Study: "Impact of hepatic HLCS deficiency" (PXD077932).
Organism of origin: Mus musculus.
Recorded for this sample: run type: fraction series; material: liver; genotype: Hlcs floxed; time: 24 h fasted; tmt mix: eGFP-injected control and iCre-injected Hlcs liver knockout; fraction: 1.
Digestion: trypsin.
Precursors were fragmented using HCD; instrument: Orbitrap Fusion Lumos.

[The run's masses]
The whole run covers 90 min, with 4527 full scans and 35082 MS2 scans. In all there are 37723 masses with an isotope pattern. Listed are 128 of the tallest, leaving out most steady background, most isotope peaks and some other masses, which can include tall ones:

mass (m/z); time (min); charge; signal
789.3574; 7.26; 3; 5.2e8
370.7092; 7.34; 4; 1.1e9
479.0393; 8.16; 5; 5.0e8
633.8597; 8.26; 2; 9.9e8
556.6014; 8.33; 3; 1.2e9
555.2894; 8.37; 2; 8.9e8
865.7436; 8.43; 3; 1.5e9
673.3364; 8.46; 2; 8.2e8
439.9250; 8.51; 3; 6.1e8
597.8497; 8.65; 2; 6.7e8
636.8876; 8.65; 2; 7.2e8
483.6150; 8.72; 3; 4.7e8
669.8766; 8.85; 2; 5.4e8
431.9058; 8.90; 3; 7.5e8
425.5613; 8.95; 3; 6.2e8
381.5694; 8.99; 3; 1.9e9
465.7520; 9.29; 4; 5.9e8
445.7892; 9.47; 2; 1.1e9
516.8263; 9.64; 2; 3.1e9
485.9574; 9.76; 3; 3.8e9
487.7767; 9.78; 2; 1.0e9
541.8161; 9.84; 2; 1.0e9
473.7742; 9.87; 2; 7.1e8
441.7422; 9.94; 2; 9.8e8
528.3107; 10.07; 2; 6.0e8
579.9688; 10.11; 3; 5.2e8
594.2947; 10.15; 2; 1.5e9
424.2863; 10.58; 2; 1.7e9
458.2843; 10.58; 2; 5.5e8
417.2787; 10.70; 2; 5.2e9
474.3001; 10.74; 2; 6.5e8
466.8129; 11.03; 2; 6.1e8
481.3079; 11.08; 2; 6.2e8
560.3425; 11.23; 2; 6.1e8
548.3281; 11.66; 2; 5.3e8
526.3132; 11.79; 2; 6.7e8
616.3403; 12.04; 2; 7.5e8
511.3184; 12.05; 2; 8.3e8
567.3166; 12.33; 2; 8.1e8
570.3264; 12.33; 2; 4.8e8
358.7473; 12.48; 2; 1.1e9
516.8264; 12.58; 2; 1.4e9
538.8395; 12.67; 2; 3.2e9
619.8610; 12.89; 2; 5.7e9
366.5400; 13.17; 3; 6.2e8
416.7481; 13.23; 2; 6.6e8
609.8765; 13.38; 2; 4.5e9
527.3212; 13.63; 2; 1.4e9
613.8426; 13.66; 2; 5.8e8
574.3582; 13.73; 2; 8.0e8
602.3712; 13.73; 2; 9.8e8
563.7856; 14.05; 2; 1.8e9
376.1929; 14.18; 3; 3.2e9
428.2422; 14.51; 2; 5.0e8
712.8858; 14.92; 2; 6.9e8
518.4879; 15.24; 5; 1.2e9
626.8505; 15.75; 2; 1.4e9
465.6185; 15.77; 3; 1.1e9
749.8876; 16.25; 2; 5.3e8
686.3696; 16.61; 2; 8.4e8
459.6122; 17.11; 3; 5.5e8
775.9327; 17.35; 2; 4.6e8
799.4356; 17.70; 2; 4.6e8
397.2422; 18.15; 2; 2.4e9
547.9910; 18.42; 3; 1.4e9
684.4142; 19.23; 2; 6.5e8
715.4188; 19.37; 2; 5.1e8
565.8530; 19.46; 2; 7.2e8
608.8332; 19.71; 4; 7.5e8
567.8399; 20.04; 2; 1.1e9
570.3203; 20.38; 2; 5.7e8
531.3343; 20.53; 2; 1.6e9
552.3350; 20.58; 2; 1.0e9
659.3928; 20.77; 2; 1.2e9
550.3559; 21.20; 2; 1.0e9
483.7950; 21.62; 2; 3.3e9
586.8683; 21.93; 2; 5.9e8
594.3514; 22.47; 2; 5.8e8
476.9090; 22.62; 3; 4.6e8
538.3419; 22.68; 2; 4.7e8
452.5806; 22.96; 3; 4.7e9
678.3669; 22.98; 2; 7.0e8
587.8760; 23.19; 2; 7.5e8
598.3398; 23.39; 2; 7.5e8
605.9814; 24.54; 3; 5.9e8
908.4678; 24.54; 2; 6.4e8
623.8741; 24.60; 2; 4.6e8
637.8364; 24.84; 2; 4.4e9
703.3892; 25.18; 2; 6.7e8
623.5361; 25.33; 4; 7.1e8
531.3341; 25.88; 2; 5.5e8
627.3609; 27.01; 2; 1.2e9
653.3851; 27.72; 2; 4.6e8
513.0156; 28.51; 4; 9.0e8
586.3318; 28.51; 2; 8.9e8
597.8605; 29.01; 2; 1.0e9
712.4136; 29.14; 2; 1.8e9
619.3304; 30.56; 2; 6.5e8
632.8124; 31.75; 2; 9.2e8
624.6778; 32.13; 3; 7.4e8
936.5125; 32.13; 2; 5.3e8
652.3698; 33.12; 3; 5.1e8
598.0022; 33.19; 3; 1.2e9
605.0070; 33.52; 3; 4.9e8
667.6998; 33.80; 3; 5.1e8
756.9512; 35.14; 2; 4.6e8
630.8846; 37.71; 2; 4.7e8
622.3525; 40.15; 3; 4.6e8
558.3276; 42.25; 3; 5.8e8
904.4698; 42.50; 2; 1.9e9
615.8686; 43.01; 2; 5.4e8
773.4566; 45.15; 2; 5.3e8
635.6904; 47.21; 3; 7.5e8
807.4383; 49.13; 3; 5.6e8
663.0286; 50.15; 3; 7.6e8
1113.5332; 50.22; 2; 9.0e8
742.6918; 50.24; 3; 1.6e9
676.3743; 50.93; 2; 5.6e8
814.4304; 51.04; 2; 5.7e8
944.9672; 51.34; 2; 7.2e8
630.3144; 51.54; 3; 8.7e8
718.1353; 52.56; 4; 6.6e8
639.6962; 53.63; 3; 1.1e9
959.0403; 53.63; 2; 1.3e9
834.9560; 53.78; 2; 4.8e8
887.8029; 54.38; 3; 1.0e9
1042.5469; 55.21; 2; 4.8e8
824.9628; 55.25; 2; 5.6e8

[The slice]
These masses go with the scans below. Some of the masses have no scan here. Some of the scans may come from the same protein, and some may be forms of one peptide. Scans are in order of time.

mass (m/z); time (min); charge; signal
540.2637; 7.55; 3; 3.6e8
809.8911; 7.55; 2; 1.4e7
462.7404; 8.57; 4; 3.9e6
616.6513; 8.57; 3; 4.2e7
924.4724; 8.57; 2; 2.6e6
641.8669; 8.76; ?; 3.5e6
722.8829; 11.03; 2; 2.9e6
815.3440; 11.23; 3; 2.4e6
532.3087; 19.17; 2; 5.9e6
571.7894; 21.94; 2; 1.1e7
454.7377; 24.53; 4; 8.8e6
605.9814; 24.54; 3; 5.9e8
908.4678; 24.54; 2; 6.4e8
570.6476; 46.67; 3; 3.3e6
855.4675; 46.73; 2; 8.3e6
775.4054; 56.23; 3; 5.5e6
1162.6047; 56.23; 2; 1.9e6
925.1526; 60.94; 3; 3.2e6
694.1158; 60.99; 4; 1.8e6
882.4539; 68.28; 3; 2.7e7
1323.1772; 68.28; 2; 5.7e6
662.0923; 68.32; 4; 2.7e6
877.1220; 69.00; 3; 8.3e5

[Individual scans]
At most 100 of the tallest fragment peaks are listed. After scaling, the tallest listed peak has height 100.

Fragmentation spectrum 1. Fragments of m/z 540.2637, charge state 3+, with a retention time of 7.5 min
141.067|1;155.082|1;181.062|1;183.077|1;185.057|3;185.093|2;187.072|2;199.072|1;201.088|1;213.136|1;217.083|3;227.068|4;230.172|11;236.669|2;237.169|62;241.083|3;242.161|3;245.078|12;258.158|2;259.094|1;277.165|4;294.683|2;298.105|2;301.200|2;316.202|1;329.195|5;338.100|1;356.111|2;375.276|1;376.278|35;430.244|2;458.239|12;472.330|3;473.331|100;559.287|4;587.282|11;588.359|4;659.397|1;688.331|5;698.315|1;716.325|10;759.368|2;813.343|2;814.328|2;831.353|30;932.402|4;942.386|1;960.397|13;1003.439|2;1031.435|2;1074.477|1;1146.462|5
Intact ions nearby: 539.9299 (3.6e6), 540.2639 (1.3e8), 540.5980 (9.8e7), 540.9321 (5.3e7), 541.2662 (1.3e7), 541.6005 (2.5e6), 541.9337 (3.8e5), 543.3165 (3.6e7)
Candidate: RTAEEEDEADPK[TMT6plex] (high, 99%)
Protein: Ptms protein (Ptms, Q66JR8)
Fragment matches:
- 183.077: int(AE-H2O)
- 187.072: int(AD)
- 201.088: int(AE)
- 217.083: int(ED-CO)
- 227.068: int(ED-H2O)
- 230.172: whole tag
- 237.169: y2 2+
- 241.083: int(EE-H2O)
- 245.078: int(ED)
- 258.158: b2
- 259.094: int(EE)
- 294.683: y3 2+
- 301.200: a3
- 329.195: b3
- 376.278: y1
- 430.244: a4
- 458.239: b4
- 473.331: y2
- 559.287: a5
- 587.282: b5
- 588.359: y3
- 659.397: y4
- 688.331: a6
- 698.315: b6-H2O
- 716.325: b6
- 813.343: b7-H2O
- 814.328: b7-NH3
- 831.353: b7
- 932.402: a8
- 942.386: b8-H2O
- 960.397: b8
- 1003.439: a9
- 1031.435: b9
- 1146.462: b10

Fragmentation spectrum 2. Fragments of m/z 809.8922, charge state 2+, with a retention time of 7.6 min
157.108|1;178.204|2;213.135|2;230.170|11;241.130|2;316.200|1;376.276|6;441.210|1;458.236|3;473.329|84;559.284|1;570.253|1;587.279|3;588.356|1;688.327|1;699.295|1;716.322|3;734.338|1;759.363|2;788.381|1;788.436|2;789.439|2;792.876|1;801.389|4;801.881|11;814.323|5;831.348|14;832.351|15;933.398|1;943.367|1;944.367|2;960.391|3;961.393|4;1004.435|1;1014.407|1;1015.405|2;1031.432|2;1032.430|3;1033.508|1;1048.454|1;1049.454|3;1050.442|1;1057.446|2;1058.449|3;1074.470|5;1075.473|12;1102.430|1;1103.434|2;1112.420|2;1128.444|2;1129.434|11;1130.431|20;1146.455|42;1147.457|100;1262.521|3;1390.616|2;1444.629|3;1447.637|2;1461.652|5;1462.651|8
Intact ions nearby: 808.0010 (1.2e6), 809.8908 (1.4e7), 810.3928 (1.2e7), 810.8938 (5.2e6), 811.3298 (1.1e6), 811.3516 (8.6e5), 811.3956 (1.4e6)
Same neutral mass as scan 1, at another charge and at about the same time. The peaks in common include that scan's b6, b7, b8, b9, b10, y1, y2 and y3.
Candidate: RTAEEEDEADPK[TMT6plex] (high, 99%)
Protein: Ptms protein (Ptms, Q66JR8)
Fragment matches:
- 230.170: whole tag
- 241.130: b2-NH3
- 376.276: y1
- 441.210: b4-NH3
- 458.236: b4
- 473.329: y2
- 559.284: a5
- 570.253: b5-NH3
- 587.279: b5
- 588.356: y3
- 688.327: a6
- 699.295: b6-NH3
- 716.322: b6
- 788.436: y5
- 814.323: b7-NH3
- 831.348: b7
- 943.367: b8-NH3
- 960.391: b8
- 1014.407: b9-NH3
- 1031.432: b9
- 1128.444: b10-H2O
- 1129.434: b10-NH3
- 1146.455: b10

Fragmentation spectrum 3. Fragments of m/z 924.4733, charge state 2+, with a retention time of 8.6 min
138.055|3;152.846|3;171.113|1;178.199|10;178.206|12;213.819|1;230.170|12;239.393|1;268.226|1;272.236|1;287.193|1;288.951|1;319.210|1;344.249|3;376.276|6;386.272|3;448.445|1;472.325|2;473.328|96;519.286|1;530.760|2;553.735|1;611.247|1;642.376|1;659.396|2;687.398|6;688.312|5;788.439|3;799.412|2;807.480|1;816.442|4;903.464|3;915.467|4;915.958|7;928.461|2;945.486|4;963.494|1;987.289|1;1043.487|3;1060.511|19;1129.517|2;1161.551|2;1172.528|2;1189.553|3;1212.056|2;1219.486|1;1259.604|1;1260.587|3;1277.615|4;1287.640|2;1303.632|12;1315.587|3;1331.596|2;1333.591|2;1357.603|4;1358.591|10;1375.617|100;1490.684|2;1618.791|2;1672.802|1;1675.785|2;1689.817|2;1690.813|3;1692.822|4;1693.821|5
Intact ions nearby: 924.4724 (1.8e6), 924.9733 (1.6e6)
Against scan 2, this peptide measures about 229.16 Da heavier. Shared peaks include scan 2's y1, y2 and y5. Moved by the same mass: that scan's b4 to 687.398, b5 to 816.442, b6 to 945.486, b7 to 1060.511, b8 to 1189.553.
Candidate: [TMT6plex]-RTAEEEDEADPK[TMT6plex] (high, 99%)
Protein: Ptms protein (Ptms, Q66JR8)
Fragment matches:
- 230.170: whole tag
- 376.276: y1
- 386.272: b1
- 473.328: y2
- 530.760: b7 2+
- 659.396: y4
- 687.398: b4
- 688.312: b10 2+
- 788.439: y5
- 799.412: b5-NH3
- 816.442: b5
- 903.464: y6
- 915.467: precursor-H2O 2+
- 915.958: precursor-NH3 2+
- 928.461: b6-NH3
- 945.486: b6
- 1043.487: b7-NH3
- 1060.511: b7
- 1161.551: y8
- 1172.528: b8-NH3
- 1189.553: b8
- 1260.587: b9
- 1357.603: b10-H2O
- 1358.591: b10-NH3
- 1375.617: b10

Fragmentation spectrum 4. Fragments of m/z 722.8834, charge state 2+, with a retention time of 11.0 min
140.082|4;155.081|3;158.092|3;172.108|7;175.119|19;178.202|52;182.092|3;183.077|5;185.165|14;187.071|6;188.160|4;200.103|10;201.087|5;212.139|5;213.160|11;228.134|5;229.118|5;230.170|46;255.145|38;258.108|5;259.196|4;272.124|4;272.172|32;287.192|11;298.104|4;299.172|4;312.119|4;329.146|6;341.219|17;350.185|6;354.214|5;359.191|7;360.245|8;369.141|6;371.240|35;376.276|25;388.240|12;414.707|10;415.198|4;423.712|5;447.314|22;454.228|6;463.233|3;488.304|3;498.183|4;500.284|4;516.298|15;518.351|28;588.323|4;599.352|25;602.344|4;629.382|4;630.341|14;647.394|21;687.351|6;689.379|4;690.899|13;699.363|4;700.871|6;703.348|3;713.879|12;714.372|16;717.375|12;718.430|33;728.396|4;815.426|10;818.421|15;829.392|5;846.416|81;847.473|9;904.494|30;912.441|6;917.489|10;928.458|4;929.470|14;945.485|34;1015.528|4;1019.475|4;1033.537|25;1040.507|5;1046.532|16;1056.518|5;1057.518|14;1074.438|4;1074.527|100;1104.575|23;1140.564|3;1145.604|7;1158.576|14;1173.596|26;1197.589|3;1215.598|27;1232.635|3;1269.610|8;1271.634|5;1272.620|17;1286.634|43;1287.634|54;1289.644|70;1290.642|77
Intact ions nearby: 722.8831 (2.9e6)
Candidate: [TMT6plex]-GTQNSEVEVPR (high, 99%)
Protein: PDCD10 and GCKIII kinases-associated protein 1 (Pgcka1, Q99K99)
Fragment matches:
- 158.092: y1-NH3
- 175.119: y1
- 230.170: whole tag
- 255.145: y2-NH3
- 259.196: a1
- 272.172: y2
- 287.192: b1
- 354.214: y3-NH3
- 360.245: a2
- 371.240: y3
- 388.240: b2
- 488.304: a3
- 500.284: y4
- 516.298: b3
- 599.352: y5
- 602.344: a4
- 630.341: b4
- 689.379: a5
- 699.363: b5-H2O
- 713.879: precursor-H2O 2+
- 714.372: precursor-NH3 2+
- 717.375: b5
- 728.396: y6
- 815.426: y7
- 818.421: a6
- 829.392: b6-NH3
- 846.416: b6
- 912.441: y8-NH3
- 917.489: a7
- 928.458: b7-NH3
- 929.470: y8
- 945.485: b7
- 1040.507: y9-NH3
- 1046.532: a8
- 1056.518: b8-H2O
- 1057.518: y9
- 1074.527: b8
- 1140.564: y10-H2O
- 1145.604: a9
- 1158.576: y10
- 1173.596: b9

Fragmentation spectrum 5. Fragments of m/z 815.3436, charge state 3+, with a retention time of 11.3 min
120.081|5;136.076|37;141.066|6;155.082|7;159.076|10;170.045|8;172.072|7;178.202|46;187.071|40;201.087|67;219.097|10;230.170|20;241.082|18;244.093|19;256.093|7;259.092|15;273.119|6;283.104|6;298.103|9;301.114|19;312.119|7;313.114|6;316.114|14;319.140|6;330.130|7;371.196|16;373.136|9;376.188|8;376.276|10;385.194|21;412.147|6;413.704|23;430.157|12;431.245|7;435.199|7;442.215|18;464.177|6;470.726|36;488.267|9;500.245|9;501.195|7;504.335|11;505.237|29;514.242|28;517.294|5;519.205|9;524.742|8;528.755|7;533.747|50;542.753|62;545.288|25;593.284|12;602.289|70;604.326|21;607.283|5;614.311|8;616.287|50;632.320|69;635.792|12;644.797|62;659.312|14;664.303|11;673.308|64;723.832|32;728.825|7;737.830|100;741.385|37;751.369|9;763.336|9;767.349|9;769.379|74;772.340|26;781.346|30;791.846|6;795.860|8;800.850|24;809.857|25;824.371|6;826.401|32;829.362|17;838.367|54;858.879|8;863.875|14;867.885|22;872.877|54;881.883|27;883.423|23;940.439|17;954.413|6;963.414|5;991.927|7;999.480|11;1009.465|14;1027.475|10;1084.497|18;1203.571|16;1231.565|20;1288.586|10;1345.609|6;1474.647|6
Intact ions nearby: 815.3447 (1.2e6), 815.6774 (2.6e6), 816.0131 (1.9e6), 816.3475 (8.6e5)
Candidate: [TMT6plex]-GGSGGSHGGGSGFGGESGGSYGGGEEA (high, 99%)
Protein: Keratin, type I cytoskeletal 9 (KRT9, P35527, Homo sapiens) (or a close relative), a common contaminant
Fragment matches:
- 120.081: imm. F
- 136.076: imm. Y
- 159.076: int(GE-CO)
- 172.072: int(GGG)
- 187.071: int(GE)
- 201.087: y2-H2O
- 219.097: y2
- 230.170: whole tag
- 241.082: int(EE-H2O)
- 244.093: int(GGE)
- 259.092: int(EE)
- 298.103: int(GEE-H2O)
- 301.114: int(GGGE)
- 316.114: int(GEE)
- 319.140: int(GFGG)
- 330.130: y3-H2O
- 373.136: int(GGEE)
- 376.188: b7-H2O 2+
- 385.194: b7 2+
- 413.704: b8 2+
- 431.245: b3
- 442.215: b9 2+
- 470.726: b10 2+
- 488.267: b4
- 501.195: y6-H2O
- 505.237: b11-H2O 2+
- 514.242: b11 2+
- 517.294: a5
- 519.205: y6
- 533.747: b12-H2O 2+
- 542.753: b12 2+
- 545.288: b5
- 604.326: a6
- 607.283: b13-H2O 2+
- 614.311: b6-H2O
- 616.287: b13 2+
- 632.320: b6
- 635.792: b14-H2O 2+
- 644.797: b14 2+
- 664.303: b15-H2O 2+
- 673.308: b15 2+
- 728.825: b16-H2O 2+
- 737.830: b16 2+
- 741.385: a7
- 751.369: b7-H2O
- 769.379: b7
- 772.340: b17-H2O 2+
- 781.346: b17 2+
- 800.850: b18-H2O 2+
- 809.857: b18 2+
- 826.401: b8
- 829.362: b19-H2O 2+
- 838.367: b19 2+
- 872.877: b20-H2O 2+
- 881.883: b20 2+
- 883.423: b9
- 940.439: b10
- 954.413: b21-H2O 2+
- 963.414: b21 2+
- 991.927: b22 2+
- 999.480: a11
- 1009.465: b11-H2O
- 1027.475: b11
- 1084.497: b12
- 1203.571: a13
- 1231.565: b13
- 1288.586: b14
- 1345.609: b15
- 1474.647: b16

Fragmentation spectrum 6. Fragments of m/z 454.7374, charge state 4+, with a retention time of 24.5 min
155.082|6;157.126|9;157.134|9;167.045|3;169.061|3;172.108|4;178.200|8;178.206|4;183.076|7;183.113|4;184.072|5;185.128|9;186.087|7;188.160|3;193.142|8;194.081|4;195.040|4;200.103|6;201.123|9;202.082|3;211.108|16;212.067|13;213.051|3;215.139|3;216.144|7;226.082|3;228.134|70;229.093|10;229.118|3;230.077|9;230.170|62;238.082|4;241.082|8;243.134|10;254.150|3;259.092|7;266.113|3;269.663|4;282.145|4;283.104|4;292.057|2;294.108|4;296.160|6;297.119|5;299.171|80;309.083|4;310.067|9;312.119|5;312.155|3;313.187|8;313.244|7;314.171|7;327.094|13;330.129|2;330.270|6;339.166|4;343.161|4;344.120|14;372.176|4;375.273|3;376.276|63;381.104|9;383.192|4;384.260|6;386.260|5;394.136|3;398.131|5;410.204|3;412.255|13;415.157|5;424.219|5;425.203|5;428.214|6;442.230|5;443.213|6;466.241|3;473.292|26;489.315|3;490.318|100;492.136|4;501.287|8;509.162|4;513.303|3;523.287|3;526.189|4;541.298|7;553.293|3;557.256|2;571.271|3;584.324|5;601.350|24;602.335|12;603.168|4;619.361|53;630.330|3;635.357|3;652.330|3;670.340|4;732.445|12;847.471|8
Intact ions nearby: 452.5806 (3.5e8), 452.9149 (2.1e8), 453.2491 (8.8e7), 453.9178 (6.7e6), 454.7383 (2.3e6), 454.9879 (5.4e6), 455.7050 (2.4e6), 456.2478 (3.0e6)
Candidate: VQALEEANNDLENK[TMT6plex] (high, 99%)
Protein: Keratin, type I cytoskeletal 9 (KRT9, P35527, Homo sapiens) (or a close relative), a common contaminant
Fragment matches:
- 157.134: int(AL-CO)
- 172.108: int(QA-CO)
- 185.128: int(AL)
- 186.087: int(AN)
- 200.103: int(QA)
- 201.123: int(DL-CO)
- 202.082: int(ND-CO)
- 211.108: b2-NH3
- 215.139: int(LE-CO)
- 228.134: b2
- 229.093: int(NN)
- 229.118: int(DL)
- 230.077: int(ND)
- 230.170: whole tag
- 241.082: int(EE-H2O)
- 243.134: int(LE)
- 259.092: int(EE)
- 282.145: b3-NH3
- 296.160: int(ALE-H2O)
- 299.171: b3
- 312.119: int(EEA-H2O)
- 313.187: int(QAL)
- 314.171: int(ALE)
- 330.129: int(EEA)
- 343.161: int(NDL)
- 344.120: int(NND)
- 372.176: int(LEE)
- 376.276: y1
- 384.260: a4
- 412.255: b4
- 415.157: int(ANND)
- 442.230: int(QALE)
- 443.213: int(ALEE)
- 473.292: y2-NH3
- 490.318: y2
- 513.303: a5
- 523.287: b5-H2O
- 541.298: b5
- 601.350: y3-H2O
- 602.335: y3-NH3
- 619.361: y3
- 652.330: b6-H2O
- 670.340: b6
- 732.445: y4
- 847.471: y5

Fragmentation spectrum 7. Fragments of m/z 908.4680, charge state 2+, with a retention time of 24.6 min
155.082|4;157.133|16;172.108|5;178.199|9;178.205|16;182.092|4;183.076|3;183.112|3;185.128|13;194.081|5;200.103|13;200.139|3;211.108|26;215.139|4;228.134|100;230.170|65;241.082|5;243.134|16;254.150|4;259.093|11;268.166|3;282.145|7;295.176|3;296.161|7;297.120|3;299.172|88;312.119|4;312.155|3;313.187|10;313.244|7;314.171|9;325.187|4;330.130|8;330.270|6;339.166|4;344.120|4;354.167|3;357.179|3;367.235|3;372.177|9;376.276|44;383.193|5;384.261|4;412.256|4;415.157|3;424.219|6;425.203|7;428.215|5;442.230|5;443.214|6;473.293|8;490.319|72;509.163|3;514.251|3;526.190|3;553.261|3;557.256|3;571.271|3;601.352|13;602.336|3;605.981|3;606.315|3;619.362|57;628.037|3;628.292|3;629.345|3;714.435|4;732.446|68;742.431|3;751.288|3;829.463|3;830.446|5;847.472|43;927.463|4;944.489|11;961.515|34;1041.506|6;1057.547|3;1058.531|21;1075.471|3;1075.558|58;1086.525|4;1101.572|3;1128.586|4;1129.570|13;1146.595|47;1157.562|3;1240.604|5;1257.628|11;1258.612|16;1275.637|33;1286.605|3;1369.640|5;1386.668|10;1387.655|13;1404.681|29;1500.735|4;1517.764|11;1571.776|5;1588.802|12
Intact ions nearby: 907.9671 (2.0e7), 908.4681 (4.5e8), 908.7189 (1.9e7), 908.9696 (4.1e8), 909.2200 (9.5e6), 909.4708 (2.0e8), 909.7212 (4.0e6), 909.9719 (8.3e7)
Same neutral mass as scan 6, at another charge and at about the same time. The peaks in common include that scan's b2, b3, b4, y1, y2, y3, y4 and y5.
Candidate: VQALEEANNDLENK[TMT6plex] (high, 99%)
Protein: Keratin, type I cytoskeletal 9 (KRT9, P35527, Homo sapiens) (or a close relative), a common contaminant
Fragment matches:
- 157.133: int(AL-CO)
- 172.108: int(QA-CO)
- 185.128: int(AL)
- 200.103: int(QA)
- 200.139: a2
- 211.108: b2-NH3
- 215.139: int(LE-CO)
- 228.134: b2
- 230.170: whole tag
- 241.082: int(EE-H2O)
- 243.134: int(LE)
- 259.093: int(EE)
- 282.145: b3-NH3
- 296.161: int(ALE-H2O)
- 299.172: b3
- 312.119: int(EEA-H2O)
- 313.187: int(QAL)
- 314.171: int(ALE)
- 330.130: int(EEA)
- 339.166: int(LEN-H2O)
- 344.120: int(NND)
- 354.167: int(LEE-H2O)
- 357.179: int(LEN)
- 372.177: int(LEE)
- 376.276: y1
- 384.261: a4
- 412.256: b4
- 415.157: int(ANND)
- 442.230: int(QALE)
- 443.214: int(ALEE)
- 473.293: y2-NH3
- 490.319: y2
- 601.352: y3-H2O
- 602.336: y3-NH3
- 619.362: y3
- 714.435: y4-H2O
- 732.446: y4
- 829.463: y5-H2O
- 830.446: y5-NH3
- 847.472: y5
- 944.489: y6-NH3
- 961.515: y6
- 1057.547: y7-H2O
- 1058.531: y7-NH3
- 1075.558: y7
- 1128.586: y8-H2O
- 1129.570: y8-NH3
- 1146.595: y8
- 1257.628: y9-H2O
- 1258.612: y9-NH3
- 1275.637: y9
- 1386.668: y10-H2O
- 1387.655: y10-NH3
- 1404.681: y10
- 1500.735: y11-NH3
- 1517.764: y11
- 1571.776: y12-NH3
- 1588.802: y12

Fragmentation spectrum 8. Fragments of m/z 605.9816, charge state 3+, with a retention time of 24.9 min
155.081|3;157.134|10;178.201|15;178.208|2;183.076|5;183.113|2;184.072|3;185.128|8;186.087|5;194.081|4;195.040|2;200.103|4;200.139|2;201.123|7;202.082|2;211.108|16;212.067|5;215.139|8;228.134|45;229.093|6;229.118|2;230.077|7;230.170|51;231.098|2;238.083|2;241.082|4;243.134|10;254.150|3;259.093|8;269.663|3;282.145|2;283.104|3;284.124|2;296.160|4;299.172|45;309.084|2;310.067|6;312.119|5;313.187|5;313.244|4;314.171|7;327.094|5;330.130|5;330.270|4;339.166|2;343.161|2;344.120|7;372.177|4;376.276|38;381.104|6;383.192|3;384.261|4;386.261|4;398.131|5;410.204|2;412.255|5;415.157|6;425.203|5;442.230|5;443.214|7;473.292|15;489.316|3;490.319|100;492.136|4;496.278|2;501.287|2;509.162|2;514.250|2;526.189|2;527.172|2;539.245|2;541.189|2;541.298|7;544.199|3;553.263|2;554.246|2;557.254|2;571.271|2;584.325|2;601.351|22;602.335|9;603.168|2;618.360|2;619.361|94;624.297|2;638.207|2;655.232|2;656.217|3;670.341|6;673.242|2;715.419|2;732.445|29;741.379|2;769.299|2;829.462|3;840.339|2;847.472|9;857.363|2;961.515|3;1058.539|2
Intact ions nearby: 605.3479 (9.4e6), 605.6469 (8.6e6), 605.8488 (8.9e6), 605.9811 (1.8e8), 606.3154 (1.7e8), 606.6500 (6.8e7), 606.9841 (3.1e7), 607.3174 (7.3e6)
Same neutral mass as scan 7, in a different charge state and at about the same time. Shared peaks include scan 7's b3, b4, y1, y2, y3, y4, y5 and y6.
Candidate: VQALEEANNDLENK[TMT6plex] (high, 99%)
Protein: Keratin, type I cytoskeletal 9 (KRT9, P35527, Homo sapiens) (or a close relative), a common contaminant
Fragment matches:
- 157.134: int(AL-CO)
- 185.128: int(AL)
- 186.087: int(AN)
- 200.103: int(QA)
- 200.139: a2
- 201.123: int(DL-CO)
- 202.082: int(ND-CO)
- 211.108: b2-NH3
- 215.139: int(LE-CO)
- 228.134: b2
- 229.093: int(NN)
- 229.118: int(DL)
- 230.077: int(ND)
- 230.170: whole tag
- 231.098: int(EE-CO)
- 241.082: int(EE-H2O)
- 243.134: int(LE)
- 259.093: int(EE)
- 282.145: b3-NH3
- 296.160: int(ALE-H2O)
- 299.172: b3
- 312.119: int(EEA-H2O)
- 313.187: int(QAL)
- 314.171: int(ALE)
- 330.130: int(EEA)
- 343.161: int(NDL)
- 344.120: int(NND)
- 372.177: int(LEE)
- 376.276: y1
- 384.261: a4
- 412.255: b4
- 415.157: int(ANND)
- 442.230: int(QALE)
- 443.214: int(ALEE)
- 473.292: y2-NH3
- 490.319: y2
- 541.298: b5
- 601.351: y3-H2O
- 602.335: y3-NH3
- 619.361: y3
- 670.341: b6
- 715.419: y4-NH3
- 732.445: y4
- 741.379: b7
- 829.462: y5-H2O
- 847.472: y5
- 961.515: y6
- 1058.539: y7-NH3

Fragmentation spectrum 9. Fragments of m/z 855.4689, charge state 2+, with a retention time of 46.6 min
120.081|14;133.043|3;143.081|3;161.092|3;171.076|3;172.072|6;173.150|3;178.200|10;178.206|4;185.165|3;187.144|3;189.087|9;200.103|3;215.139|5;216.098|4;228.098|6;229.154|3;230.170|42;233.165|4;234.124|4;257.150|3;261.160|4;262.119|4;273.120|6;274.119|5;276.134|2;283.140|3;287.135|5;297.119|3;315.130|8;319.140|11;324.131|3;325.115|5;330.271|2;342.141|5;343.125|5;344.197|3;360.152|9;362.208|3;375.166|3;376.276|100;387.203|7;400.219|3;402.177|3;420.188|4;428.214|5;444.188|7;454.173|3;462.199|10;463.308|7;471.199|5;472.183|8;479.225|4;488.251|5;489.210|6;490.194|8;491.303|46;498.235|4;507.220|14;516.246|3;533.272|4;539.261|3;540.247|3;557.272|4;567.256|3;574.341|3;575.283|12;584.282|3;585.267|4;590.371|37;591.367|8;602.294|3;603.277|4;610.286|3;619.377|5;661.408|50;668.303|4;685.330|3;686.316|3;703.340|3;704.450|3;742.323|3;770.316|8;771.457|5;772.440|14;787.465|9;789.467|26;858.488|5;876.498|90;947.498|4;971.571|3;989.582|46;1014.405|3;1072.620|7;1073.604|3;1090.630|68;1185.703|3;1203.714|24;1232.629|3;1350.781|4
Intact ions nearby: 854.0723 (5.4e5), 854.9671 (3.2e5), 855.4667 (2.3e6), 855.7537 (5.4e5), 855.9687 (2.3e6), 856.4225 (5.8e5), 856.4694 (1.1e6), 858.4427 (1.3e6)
Candidate: STGNFLTLSQAVDK[TMT6plex] (high, 99%)
Protein: Leucine--tRNA ligase, cytoplasmic (Lars1, Q8BMJ2)
Fragment matches:
- 120.081: imm. F
- 161.092: a2
- 171.076: b2-H2O
- 172.072: int(GN)
- 187.144: int(LT-CO)
- 189.087: b2
- 200.103: int(QA)
- 215.139: int(LT)
- 216.098: int(SQ)
- 228.098: b3-H2O
- 230.170: whole tag
- 233.165: int(FL-CO)
- 234.124: int(NF-CO)
- 261.160: int(FL)
- 262.119: int(NF)
- 273.120: int(TGN)
- 287.135: int(SQA)
- 319.140: int(GNF)
- 342.141: b4-H2O
- 343.125: b4-NH3
- 344.197: int(FLT-H2O)
- 360.152: b4
- 362.208: int(FLT)
- 376.276: y1
- 400.219: int(LSQA)
- 420.188: int(TGNF)
- 479.225: a5
- 489.210: b5-H2O
- 490.194: b5-NH3
- 491.303: y2
- 507.220: b5
- 590.371: y3
- 602.294: b6-H2O
- 603.277: b6-NH3
- 661.408: y4
- 703.340: b7-H2O
- 771.457: y5-H2O
- 772.440: y5-NH3
- 789.467: y5
- 858.488: y6-H2O
- 876.498: y6
- 971.571: y7-H2O
- 989.582: y7
- 1072.620: y8-H2O
- 1073.604: y8-NH3
- 1090.630: y8
- 1185.703: y9-H2O
- 1203.714: y9
- 1350.781: y10

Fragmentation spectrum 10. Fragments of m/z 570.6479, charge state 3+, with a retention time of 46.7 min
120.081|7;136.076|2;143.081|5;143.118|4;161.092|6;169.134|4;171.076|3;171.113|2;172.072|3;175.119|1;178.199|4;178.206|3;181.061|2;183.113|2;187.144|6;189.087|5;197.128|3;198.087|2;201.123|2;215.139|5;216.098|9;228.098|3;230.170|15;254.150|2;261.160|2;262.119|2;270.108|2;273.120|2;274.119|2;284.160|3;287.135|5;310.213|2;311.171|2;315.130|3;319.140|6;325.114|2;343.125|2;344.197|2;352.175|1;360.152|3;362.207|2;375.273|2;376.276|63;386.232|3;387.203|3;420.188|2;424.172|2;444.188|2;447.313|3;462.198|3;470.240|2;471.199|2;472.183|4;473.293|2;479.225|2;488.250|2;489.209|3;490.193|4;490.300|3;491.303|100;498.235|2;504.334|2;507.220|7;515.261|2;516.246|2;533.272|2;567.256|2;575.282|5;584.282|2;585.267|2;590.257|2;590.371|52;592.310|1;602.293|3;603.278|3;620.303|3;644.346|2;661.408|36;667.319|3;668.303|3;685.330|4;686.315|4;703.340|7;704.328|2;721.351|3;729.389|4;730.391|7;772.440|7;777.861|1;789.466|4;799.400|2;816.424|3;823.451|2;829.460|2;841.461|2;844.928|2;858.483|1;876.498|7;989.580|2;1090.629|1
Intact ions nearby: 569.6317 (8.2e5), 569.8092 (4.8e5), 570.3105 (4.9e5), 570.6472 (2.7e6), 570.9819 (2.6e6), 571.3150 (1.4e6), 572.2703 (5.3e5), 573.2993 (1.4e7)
Same neutral mass as scan 9, at another charge and at about the same time. Recurring here: that scan's y1, y2, y3, y4, y5, y6, y7 and y8.
Candidate: STGNFLTLSQAVDK[TMT6plex] (high, 99%)
Protein: Leucine--tRNA ligase, cytoplasmic (Lars1, Q8BMJ2)
Fragment matches:
- 120.081: imm. F
- 143.118: int(AV-CO)
- 161.092: a2
- 171.076: b2-H2O
- 171.113: int(AV)
- 172.072: int(GN)
- 183.113: int(LS-H2O)
- 187.144: int(LT-CO)
- 189.087: b2
- 197.128: int(LT-H2O)
- 198.087: int(SQ-H2O)
- 201.123: int(LS)
- 215.139: int(LT)
- 216.098: int(SQ)
- 228.098: b3-H2O
- 230.170: whole tag
- 261.160: int(FL)
- 262.119: int(NF)
- 273.120: int(TGN)
- 287.135: int(SQA)
- 319.140: int(GNF)
- 343.125: b4-NH3
- 344.197: int(FLT-H2O)
- 360.152: b4
- 362.207: int(FLT)
- 376.276: y1
- 386.232: y5-H2O 2+
- 420.188: int(TGNF)
- 473.293: y2-H2O
- 479.225: a5
- 489.209: b5-H2O
- 490.193: b5-NH3
- 491.303: y2
- 507.220: b5
- 590.371: y3
- 592.310: a6
- 602.293: b6-H2O
- 603.278: b6-NH3
- 620.303: b6
- 661.408: y4
- 703.340: b7-H2O
- 704.328: b7-NH3
- 721.351: b7
- 772.440: y5-NH3
- 789.466: y5
- 816.424: b8-H2O
- 858.483: y6-H2O
- 876.498: y6
- 989.580: y7
- 1090.629: y8

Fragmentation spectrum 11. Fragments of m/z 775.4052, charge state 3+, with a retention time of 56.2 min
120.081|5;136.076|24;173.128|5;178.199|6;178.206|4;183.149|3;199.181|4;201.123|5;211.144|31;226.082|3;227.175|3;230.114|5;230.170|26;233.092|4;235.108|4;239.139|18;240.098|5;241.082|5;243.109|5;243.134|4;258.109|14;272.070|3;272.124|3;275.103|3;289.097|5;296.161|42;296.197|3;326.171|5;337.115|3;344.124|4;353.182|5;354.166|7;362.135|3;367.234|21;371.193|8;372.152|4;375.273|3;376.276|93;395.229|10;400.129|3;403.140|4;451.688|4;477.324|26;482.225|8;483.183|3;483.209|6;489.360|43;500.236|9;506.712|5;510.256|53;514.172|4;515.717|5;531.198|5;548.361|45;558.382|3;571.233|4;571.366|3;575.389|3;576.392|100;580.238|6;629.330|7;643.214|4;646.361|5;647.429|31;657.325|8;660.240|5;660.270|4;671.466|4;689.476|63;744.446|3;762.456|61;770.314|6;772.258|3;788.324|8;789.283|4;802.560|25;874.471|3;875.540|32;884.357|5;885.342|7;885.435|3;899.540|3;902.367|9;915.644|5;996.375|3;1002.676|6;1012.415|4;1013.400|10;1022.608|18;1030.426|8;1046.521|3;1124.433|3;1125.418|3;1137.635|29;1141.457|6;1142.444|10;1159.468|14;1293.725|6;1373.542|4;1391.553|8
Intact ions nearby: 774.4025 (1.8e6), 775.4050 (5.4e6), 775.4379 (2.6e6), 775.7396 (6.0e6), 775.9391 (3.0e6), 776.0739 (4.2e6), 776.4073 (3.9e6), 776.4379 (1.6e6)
Candidate: QEIEC[Carbamidomethyl]QNQEYSLLLSIK[TMT6plex] (high, 99%)
Protein: Keratin, type I cytoskeletal 9 (KRT9, P35527, Homo sapiens) (or a close relative), a common contaminant
Fragment matches:
- 136.076: imm. Y
- 173.128: int(SL-CO)
- 199.181: int(LL-CO)
- 201.123: int(SL)
- 227.175: int(LL)
- 230.114: a2
- 230.170: whole tag
- 240.098: b2-H2O
- 241.082: b2-NH3
- 243.109: int(QN)
- 243.134: int(EI)
- 258.109: b2
- 289.097: int(C[Carbamidomethyl]Q)
- 353.182: b3-H2O
- 354.166: b3-NH3
- 371.193: b3
- 372.152: int(NQE)
- 376.276: y1
- 403.140: int(C[Carbamidomethyl]QN)
- 482.225: b4-H2O
- 483.209: b4-NH3
- 489.360: y2
- 500.236: b4
- 531.198: int(C[Carbamidomethyl]QNQ)
- 558.382: y3-H2O
- 576.392: y3
- 660.270: b5
- 671.466: y4-H2O
- 689.476: y4
- 770.314: b6-H2O
- 788.324: b6
- 802.560: y5
- 884.357: b7-H2O
- 885.342: b7-NH3
- 902.367: b7
- 915.644: y6
- 1002.676: y7
- 1012.415: b8-H2O
- 1013.400: b8-NH3
- 1030.426: b8
- 1141.457: b9-H2O
- 1142.444: b9-NH3
- 1159.468: b9
- 1391.553: b11-H2O

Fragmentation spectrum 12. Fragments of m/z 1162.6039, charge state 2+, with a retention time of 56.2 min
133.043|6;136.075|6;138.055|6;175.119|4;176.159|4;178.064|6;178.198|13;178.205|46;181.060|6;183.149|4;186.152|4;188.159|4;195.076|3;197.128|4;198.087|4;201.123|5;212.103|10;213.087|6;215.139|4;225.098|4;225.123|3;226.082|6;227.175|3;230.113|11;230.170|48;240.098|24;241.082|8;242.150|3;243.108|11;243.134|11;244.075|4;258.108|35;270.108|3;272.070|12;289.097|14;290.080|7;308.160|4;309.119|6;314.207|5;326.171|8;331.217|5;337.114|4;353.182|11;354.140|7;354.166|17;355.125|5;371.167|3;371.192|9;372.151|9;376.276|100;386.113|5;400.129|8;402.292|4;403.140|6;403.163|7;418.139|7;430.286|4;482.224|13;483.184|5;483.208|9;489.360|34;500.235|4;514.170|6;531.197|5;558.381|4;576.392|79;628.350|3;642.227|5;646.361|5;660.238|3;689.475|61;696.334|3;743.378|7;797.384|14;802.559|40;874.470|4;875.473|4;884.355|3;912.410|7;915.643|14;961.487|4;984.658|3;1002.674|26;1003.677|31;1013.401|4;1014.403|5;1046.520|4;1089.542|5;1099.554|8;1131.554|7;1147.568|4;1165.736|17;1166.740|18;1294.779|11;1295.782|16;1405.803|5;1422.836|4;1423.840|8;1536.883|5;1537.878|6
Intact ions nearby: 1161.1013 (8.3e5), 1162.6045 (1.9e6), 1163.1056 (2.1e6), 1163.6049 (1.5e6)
The same neutral mass as scan 11, at another charge and at about the same time. Shared peaks include that scan's b4, y1, y2, y3, y4, y5, y6 and y7.
Candidate: QEIEC[Carbamidomethyl]QNQEYSLLLSIK[TMT6plex] (high, 99%)
Protein: Keratin, type I cytoskeletal 9 (KRT9, P35527, Homo sapiens) (or a close relative), a common contaminant
Fragment matches:
- 133.043: imm. C(cam)
- 136.075: imm. Y
- 201.123: int(SL)
- 215.139: int(EI-CO)
- 225.123: int(EI-H2O)
- 227.175: int(LL)
- 230.113: a2
- 230.170: whole tag
- 240.098: b2-H2O
- 241.082: b2-NH3
- 243.108: int(QN)
- 243.134: int(EI)
- 258.108: b2
- 272.070: int(EC[Carbamidomethyl]-H2O)
- 289.097: int(C[Carbamidomethyl]Q)
- 290.080: int(EC[Carbamidomethyl])
- 314.207: int(SLL)
- 353.182: b3-H2O
- 354.140: int(NQE-H2O)
- 354.166: b3-NH3
- 371.167: int(QNQ)
- 371.192: b3
- 372.151: int(NQE)
- 376.276: y1
- 400.129: int(EC[Carbamidomethyl]Q-H2O)
- 403.140: int(C[Carbamidomethyl]QN)
- 403.163: int(IEC[Carbamidomethyl])
- 418.139: int(EC[Carbamidomethyl]Q)
- 482.224: b4-H2O
- 483.208: b4-NH3
- 489.360: y2
- 500.235: b4
- 531.197: int(C[Carbamidomethyl]QNQ)
- 558.381: y3-H2O
- 576.392: y3
- 689.475: y4
- 802.559: y5
- 884.355: b7-H2O
- 915.643: y6
- 984.658: y7-H2O
- 1002.674: y7
- 1003.677: y7 iso1
- 1013.401: b8-NH3
- 1014.403: b8-NH3 iso1
- 1165.736: y8
- 1166.740: y8 iso1
- 1294.779: y9
- 1295.782: y9 iso1
- 1405.803: y10-NH3
- 1422.836: y10
- 1536.883: y11
- 1537.878: y11 iso1

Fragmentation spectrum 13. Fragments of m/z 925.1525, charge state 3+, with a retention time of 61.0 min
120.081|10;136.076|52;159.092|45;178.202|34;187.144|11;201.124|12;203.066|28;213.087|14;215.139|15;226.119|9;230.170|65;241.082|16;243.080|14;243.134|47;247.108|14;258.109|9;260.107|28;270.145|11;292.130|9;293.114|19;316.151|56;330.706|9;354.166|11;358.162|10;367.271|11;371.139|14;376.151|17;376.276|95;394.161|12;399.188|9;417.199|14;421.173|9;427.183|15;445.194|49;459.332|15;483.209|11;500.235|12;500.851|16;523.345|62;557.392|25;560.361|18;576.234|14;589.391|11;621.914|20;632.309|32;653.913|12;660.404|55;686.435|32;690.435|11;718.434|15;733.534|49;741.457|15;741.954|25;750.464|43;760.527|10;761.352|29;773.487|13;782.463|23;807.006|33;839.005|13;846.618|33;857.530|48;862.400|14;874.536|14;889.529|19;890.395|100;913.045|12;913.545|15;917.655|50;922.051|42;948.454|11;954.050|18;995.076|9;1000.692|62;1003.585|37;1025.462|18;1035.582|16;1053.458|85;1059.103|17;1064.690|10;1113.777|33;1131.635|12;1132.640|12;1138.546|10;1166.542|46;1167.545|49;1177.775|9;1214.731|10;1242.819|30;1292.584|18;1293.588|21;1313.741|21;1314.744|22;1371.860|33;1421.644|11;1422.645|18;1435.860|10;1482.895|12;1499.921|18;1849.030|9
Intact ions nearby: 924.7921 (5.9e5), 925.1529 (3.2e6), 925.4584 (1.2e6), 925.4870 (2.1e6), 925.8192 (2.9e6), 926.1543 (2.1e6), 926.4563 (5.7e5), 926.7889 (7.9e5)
Candidate: SDLEMQYETLQEELM[Oxidation]ALK[TMT6plex]K[TMT6plex] (high, 99%)
Protein: Keratin, type I cytoskeletal 9 (KRT9, P35527, Homo sapiens) (or a close relative), a common contaminant
Fragment matches:
- 136.076: imm. Y
- 203.066: b2
- 230.170: whole tag
- 316.151: b3
- 358.162: int(DLE)
- 367.271: y2 2+
- 376.151: int(YET-H2O)
- 376.276: y1
- 394.161: int(YET)
- 417.199: a4
- 421.173: int(QYE)
- 427.183: b4-H2O
- 445.194: b4
- 459.332: y4 2+
- 500.235: int(LQEE)
- 557.392: y6-CH4SO 2+
- 576.234: b5
- 589.391: y6 2+
- 621.914: y7-CH4SO 2+
- 653.913: y7 2+
- 686.435: y8-CH4SO 2+
- 718.434: y8 2+
- 733.534: y2
- 750.464: y9-CH4SO 2+
- 782.463: y9 2+
- 807.006: y10-CH4SO 2+
- 839.005: y10 2+
- 846.618: y3
- 857.530: y11-CH4SO 2+
- 889.529: y11 2+
- 917.655: y4
- 922.051: y12-CH4SO 2+
- 954.050: y12 2+
- 1000.692: y5-CH4SO
- 1003.585: y13-CH4SO 2+
- 1035.582: y13 2+
- 1064.690: y5
- 1113.777: y6-CH4SO
- 1177.775: y6
- 1242.819: y7-CH4SO
- 1371.860: y8-CH4SO
- 1435.860: y8
- 1499.921: y9-CH4SO

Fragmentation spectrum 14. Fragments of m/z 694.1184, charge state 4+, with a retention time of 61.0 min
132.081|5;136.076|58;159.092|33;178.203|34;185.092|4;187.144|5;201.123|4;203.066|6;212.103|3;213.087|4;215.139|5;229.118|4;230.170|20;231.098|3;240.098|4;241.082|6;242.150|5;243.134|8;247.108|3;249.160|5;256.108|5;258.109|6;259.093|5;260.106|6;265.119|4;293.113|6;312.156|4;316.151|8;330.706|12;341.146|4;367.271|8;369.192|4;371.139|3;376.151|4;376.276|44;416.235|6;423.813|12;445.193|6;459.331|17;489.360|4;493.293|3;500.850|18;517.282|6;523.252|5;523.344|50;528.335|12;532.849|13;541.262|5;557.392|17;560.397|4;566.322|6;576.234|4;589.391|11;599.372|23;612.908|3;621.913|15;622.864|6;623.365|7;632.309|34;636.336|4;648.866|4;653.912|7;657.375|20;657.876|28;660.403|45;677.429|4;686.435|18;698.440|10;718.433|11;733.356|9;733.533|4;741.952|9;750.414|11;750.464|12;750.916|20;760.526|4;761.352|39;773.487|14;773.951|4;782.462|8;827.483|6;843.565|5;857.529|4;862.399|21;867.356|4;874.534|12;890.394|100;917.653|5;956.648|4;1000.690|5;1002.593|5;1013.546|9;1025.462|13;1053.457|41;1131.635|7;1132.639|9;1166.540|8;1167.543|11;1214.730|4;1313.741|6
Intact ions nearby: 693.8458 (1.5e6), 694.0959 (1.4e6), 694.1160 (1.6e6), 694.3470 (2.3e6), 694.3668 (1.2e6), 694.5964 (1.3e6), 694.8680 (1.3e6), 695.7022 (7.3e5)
The same neutral mass as scan 13, at another charge and at about the same time. Shared peaks include that scan's y2, y2 2+, y4, y4 2+, y6 2+, y7 2+, y8 2+ and y9 2+.
Candidate: SDLEMQYETLQEELM[Oxidation]ALK[TMT6plex]K[TMT6plex] (high, 99%)
Protein: Keratin, type I cytoskeletal 9 (KRT9, P35527, Homo sapiens) (or a close relative), a common contaminant
Fragment matches:
- 136.076: imm. Y
- 203.066: b2
- 230.170: whole tag
- 316.151: b3
- 367.271: y2 2+
- 376.276: y1
- 423.813: y3 2+
- 445.193: b4
- 459.331: y4 2+
- 500.850: y5-CH4SO 2+
- 532.849: y5 2+
- 557.392: y6-CH4SO 2+
- 576.234: b5
- 589.391: y6 2+
- 621.913: y7-CH4SO 2+
- 653.912: y7 2+
- 686.435: y8-CH4SO 2+
- 718.433: y8 2+
- 733.533: y2
- 750.464: y9-CH4SO 2+
- 773.951: y9-NH3 2+
- 782.462: y9 2+
- 867.356: b7
- 917.653: y4
- 1000.690: y5-CH4SO

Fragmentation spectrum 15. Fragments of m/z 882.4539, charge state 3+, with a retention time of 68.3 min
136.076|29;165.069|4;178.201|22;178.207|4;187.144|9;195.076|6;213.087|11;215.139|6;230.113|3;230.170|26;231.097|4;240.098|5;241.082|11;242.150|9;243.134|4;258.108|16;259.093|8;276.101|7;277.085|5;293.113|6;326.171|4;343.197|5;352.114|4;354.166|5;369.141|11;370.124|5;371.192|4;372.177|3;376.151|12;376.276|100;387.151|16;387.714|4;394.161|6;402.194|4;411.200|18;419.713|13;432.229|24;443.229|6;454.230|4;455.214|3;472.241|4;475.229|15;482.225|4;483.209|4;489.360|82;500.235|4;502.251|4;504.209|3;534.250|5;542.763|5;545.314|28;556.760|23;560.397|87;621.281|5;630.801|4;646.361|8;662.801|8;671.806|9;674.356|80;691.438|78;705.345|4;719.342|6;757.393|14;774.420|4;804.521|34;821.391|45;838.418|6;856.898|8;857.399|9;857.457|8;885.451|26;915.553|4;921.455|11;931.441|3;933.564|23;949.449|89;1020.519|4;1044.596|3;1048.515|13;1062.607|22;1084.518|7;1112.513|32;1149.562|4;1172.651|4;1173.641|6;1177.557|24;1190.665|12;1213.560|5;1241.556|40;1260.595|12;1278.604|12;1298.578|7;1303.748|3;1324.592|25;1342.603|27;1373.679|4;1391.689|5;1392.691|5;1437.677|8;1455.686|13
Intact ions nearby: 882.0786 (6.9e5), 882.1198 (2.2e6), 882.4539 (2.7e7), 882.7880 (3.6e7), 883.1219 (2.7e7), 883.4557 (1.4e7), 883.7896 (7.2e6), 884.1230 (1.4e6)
Candidate: [TMT6plex]-SDLEM[Oxidation]QYETLQEELMALK[TMT6plex] (high, 99%)
Protein: Keratin, type I cytoskeletal 9 (KRT9, P35527, Homo sapiens) (or a close relative), a common contaminant
Fragment matches:
- 136.076: imm. Y
- 187.144: int(TL-CO)
- 213.087: int(ET-H2O)
- 215.139: int(TL)
- 230.113: int(QE-CO)
- 230.170: whole tag
- 231.097: int(ET)
- 240.098: int(QE-H2O)
- 241.082: int(EE-H2O)
- 242.150: int(LQ)
- 243.134: int(LE)
- 258.108: int(QE)
- 259.093: int(EE)
- 276.101: int(M[Oxidation]Q)
- 277.085: int(EM[Oxidation])
- 293.113: int(YE)
- 343.197: int(TLQ)
- 354.166: int(EEL-H2O)
- 369.141: int(QEE-H2O)
- 371.192: int(LQE)
- 372.177: int(EEL)
- 376.151: int(YET-H2O)
- 376.276: y1
- 387.151: int(QEE)
- 394.161: int(YET)
- 432.229: b2
- 472.241: int(ETLQ)
- 489.360: y2
- 500.235: int(LQEE)
- 545.314: b3
- 560.397: y3
- 646.361: a4
- 674.356: b4
- 691.438: y4
- 757.393: b5-CH4SO
- 804.521: y5
- 821.391: b5
- 885.451: b6-CH4SO
- 915.553: y6-H2O
- 921.455: a6
- 931.441: b6-H2O
- 933.564: y6
- 949.449: b6
- 1044.596: y7-H2O
- 1048.515: b7-CH4SO
- 1062.607: y7
- 1084.518: a7
- 1112.513: b7
- 1172.651: y8-H2O
- 1173.641: y8-NH3
- 1177.557: b8-CH4SO
- 1190.665: y8
- 1213.560: a8
- 1241.556: b8
- 1278.604: b9-CH4SO
- 1303.748: y9
- 1324.592: b9-H2O
- 1342.603: b9
- 1391.689: b10-CH4SO
- 1392.691: b10-CH4SO iso1
- 1437.677: b10-H2O
- 1455.686: b10

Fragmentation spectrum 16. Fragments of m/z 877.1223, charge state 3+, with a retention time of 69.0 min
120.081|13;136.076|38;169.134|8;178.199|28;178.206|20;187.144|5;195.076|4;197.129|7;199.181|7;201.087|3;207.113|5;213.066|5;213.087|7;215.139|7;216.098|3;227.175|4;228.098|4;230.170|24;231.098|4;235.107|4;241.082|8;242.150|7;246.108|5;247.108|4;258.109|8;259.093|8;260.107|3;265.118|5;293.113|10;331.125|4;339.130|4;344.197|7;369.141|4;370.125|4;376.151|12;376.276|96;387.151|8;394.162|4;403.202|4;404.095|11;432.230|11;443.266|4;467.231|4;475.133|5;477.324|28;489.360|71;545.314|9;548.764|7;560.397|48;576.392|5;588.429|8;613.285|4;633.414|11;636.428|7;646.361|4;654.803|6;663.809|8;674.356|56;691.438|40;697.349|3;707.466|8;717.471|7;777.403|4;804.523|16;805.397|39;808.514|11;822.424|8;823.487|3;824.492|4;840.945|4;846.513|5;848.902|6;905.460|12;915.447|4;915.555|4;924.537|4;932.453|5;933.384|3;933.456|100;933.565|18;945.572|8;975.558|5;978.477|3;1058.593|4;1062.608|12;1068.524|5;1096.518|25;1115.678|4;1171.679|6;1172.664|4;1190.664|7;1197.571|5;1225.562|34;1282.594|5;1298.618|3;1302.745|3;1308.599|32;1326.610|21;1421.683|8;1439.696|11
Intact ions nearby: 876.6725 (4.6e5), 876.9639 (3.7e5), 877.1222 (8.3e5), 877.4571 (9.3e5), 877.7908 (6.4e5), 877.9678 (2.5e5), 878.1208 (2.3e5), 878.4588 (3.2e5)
Compared with scan 15, this peptide measures about 15.99 Da lighter. The peaks in common include scan 15's y1, y2, y3, y4, y5, y6, y7 and y8. Shifted by that mass: scan 15's b5 to 805.397, b6 to 933.456, b7 to 1096.518, b8 to 1225.562, b9 to 1326.610.
Candidate: [TMT6plex]-SDLEMQYETLQEELMALK[TMT6plex] (high, 99%)
Protein: Keratin, type I cytoskeletal 9 (KRT9, P35527, Homo sapiens) (or a close relative), a common contaminant
Fragment matches:
- 136.076: imm. Y
- 187.144: int(TL-CO)
- 197.129: int(TL-H2O)
- 213.087: int(ET-H2O)
- 215.139: int(TL)
- 230.170: whole tag
- 231.098: int(ET)
- 241.082: int(EE-H2O)
- 242.150: int(LQ)
- 258.109: int(QE)
- 259.093: int(EE)
- 260.107: int(MQ)
- 265.118: int(YE-CO)
- 293.113: int(YE)
- 369.141: int(QEE-H2O)
- 376.151: int(YET-H2O)
- 376.276: y1
- 387.151: int(QEE)
- 394.162: int(YET)
- 432.230: b2
- 489.360: y2
- 545.314: b3
- 560.397: y3
- 646.361: a4
- 674.356: b4
- 691.438: y4
- 777.403: a5
- 804.523: y5
- 805.397: b5
- 905.460: a6
- 915.447: b6-H2O
- 915.555: y6-H2O
- 933.456: b6
- 933.565: y6
- 1062.608: y7
- 1068.524: a7
- 1096.518: b7
- 1172.664: y8-H2O
- 1190.664: y8
- 1197.571: a8
- 1225.562: b8
- 1298.618: a9
- 1308.599: b9-H2O
- 1326.610: b9
- 1421.683: b10-H2O
- 1439.696: b10

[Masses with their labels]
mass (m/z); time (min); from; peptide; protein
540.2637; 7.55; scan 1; RTAEEEDEADPK[TMT6plex]; Ptms
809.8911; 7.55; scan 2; RTAEEEDEADPK[TMT6plex]; Ptms
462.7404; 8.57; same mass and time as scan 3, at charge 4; [TMT6plex]-RTAEEEDEADPK[TMT6plex]; Ptms
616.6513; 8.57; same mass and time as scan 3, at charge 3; [TMT6plex]-RTAEEEDEADPK[TMT6plex]; Ptms
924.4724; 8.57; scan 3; [TMT6plex]-RTAEEEDEADPK[TMT6plex]; Ptms
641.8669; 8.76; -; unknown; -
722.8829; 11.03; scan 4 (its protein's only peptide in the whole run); [TMT6plex]-GTQNSEVEVPR; Pgcka1 (rests on one peptide)
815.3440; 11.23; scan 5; [TMT6plex]-GGSGGSHGGGSGFGGESGGSYGGGEEA; KRT9 of Homo sapiens (or a close relative), a contaminant
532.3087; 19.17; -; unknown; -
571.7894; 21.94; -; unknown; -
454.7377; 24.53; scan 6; VQALEEANNDLENK[TMT6plex]; KRT9 of Homo sapiens (or a close relative), a contaminant
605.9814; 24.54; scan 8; VQALEEANNDLENK[TMT6plex]; KRT9 of Homo sapiens (or a close relative), a contaminant
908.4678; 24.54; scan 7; VQALEEANNDLENK[TMT6plex]; KRT9 of Homo sapiens (or a close relative), a contaminant
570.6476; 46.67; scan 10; STGNFLTLSQAVDK[TMT6plex]; Lars1
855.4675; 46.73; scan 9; STGNFLTLSQAVDK[TMT6plex]; Lars1
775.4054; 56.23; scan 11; QEIEC[Carbamidomethyl]QNQEYSLLLSIK[TMT6plex]; KRT9 of Homo sapiens (or a close relative), a contaminant
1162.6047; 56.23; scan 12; QEIEC[Carbamidomethyl]QNQEYSLLLSIK[TMT6plex]; KRT9 of Homo sapiens (or a close relative), a contaminant
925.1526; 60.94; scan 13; SDLEMQYETLQEELM[Oxidation]ALK[TMT6plex]K[TMT6plex]; KRT9 of Homo sapiens (or a close relative), a contaminant
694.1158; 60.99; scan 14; SDLEMQYETLQEELM[Oxidation]ALK[TMT6plex]K[TMT6plex]; KRT9 of Homo sapiens (or a close relative), a contaminant
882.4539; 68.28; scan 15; [TMT6plex]-SDLEM[Oxidation]QYETLQEELMALK[TMT6plex]; KRT9 of Homo sapiens (or a close relative), a contaminant
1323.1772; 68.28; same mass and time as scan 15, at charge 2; [TMT6plex]-SDLEM[Oxidation]QYETLQEELMALK[TMT6plex]; KRT9 of Homo sapiens (or a close relative), a contaminant
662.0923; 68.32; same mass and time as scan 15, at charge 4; [TMT6plex]-SDLEM[Oxidation]QYETLQEELMALK[TMT6plex]; KRT9 of Homo sapiens (or a close relative), a contaminant
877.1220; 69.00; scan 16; [TMT6plex]-SDLEMQYETLQEELMALK[TMT6plex]; KRT9 of Homo sapiens (or a close relative), a contaminant

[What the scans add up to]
- Scans 5, 6, 7, 8, 11, 12, 13, 14, 15 and 16: 5 peptides of Keratin, type I cytoskeletal 9 (KRT9, P35527, Homo sapiens), a common contaminant. These scans cover residues 171-184, 272-290, 428-444 and 580-606 of its 623 residues.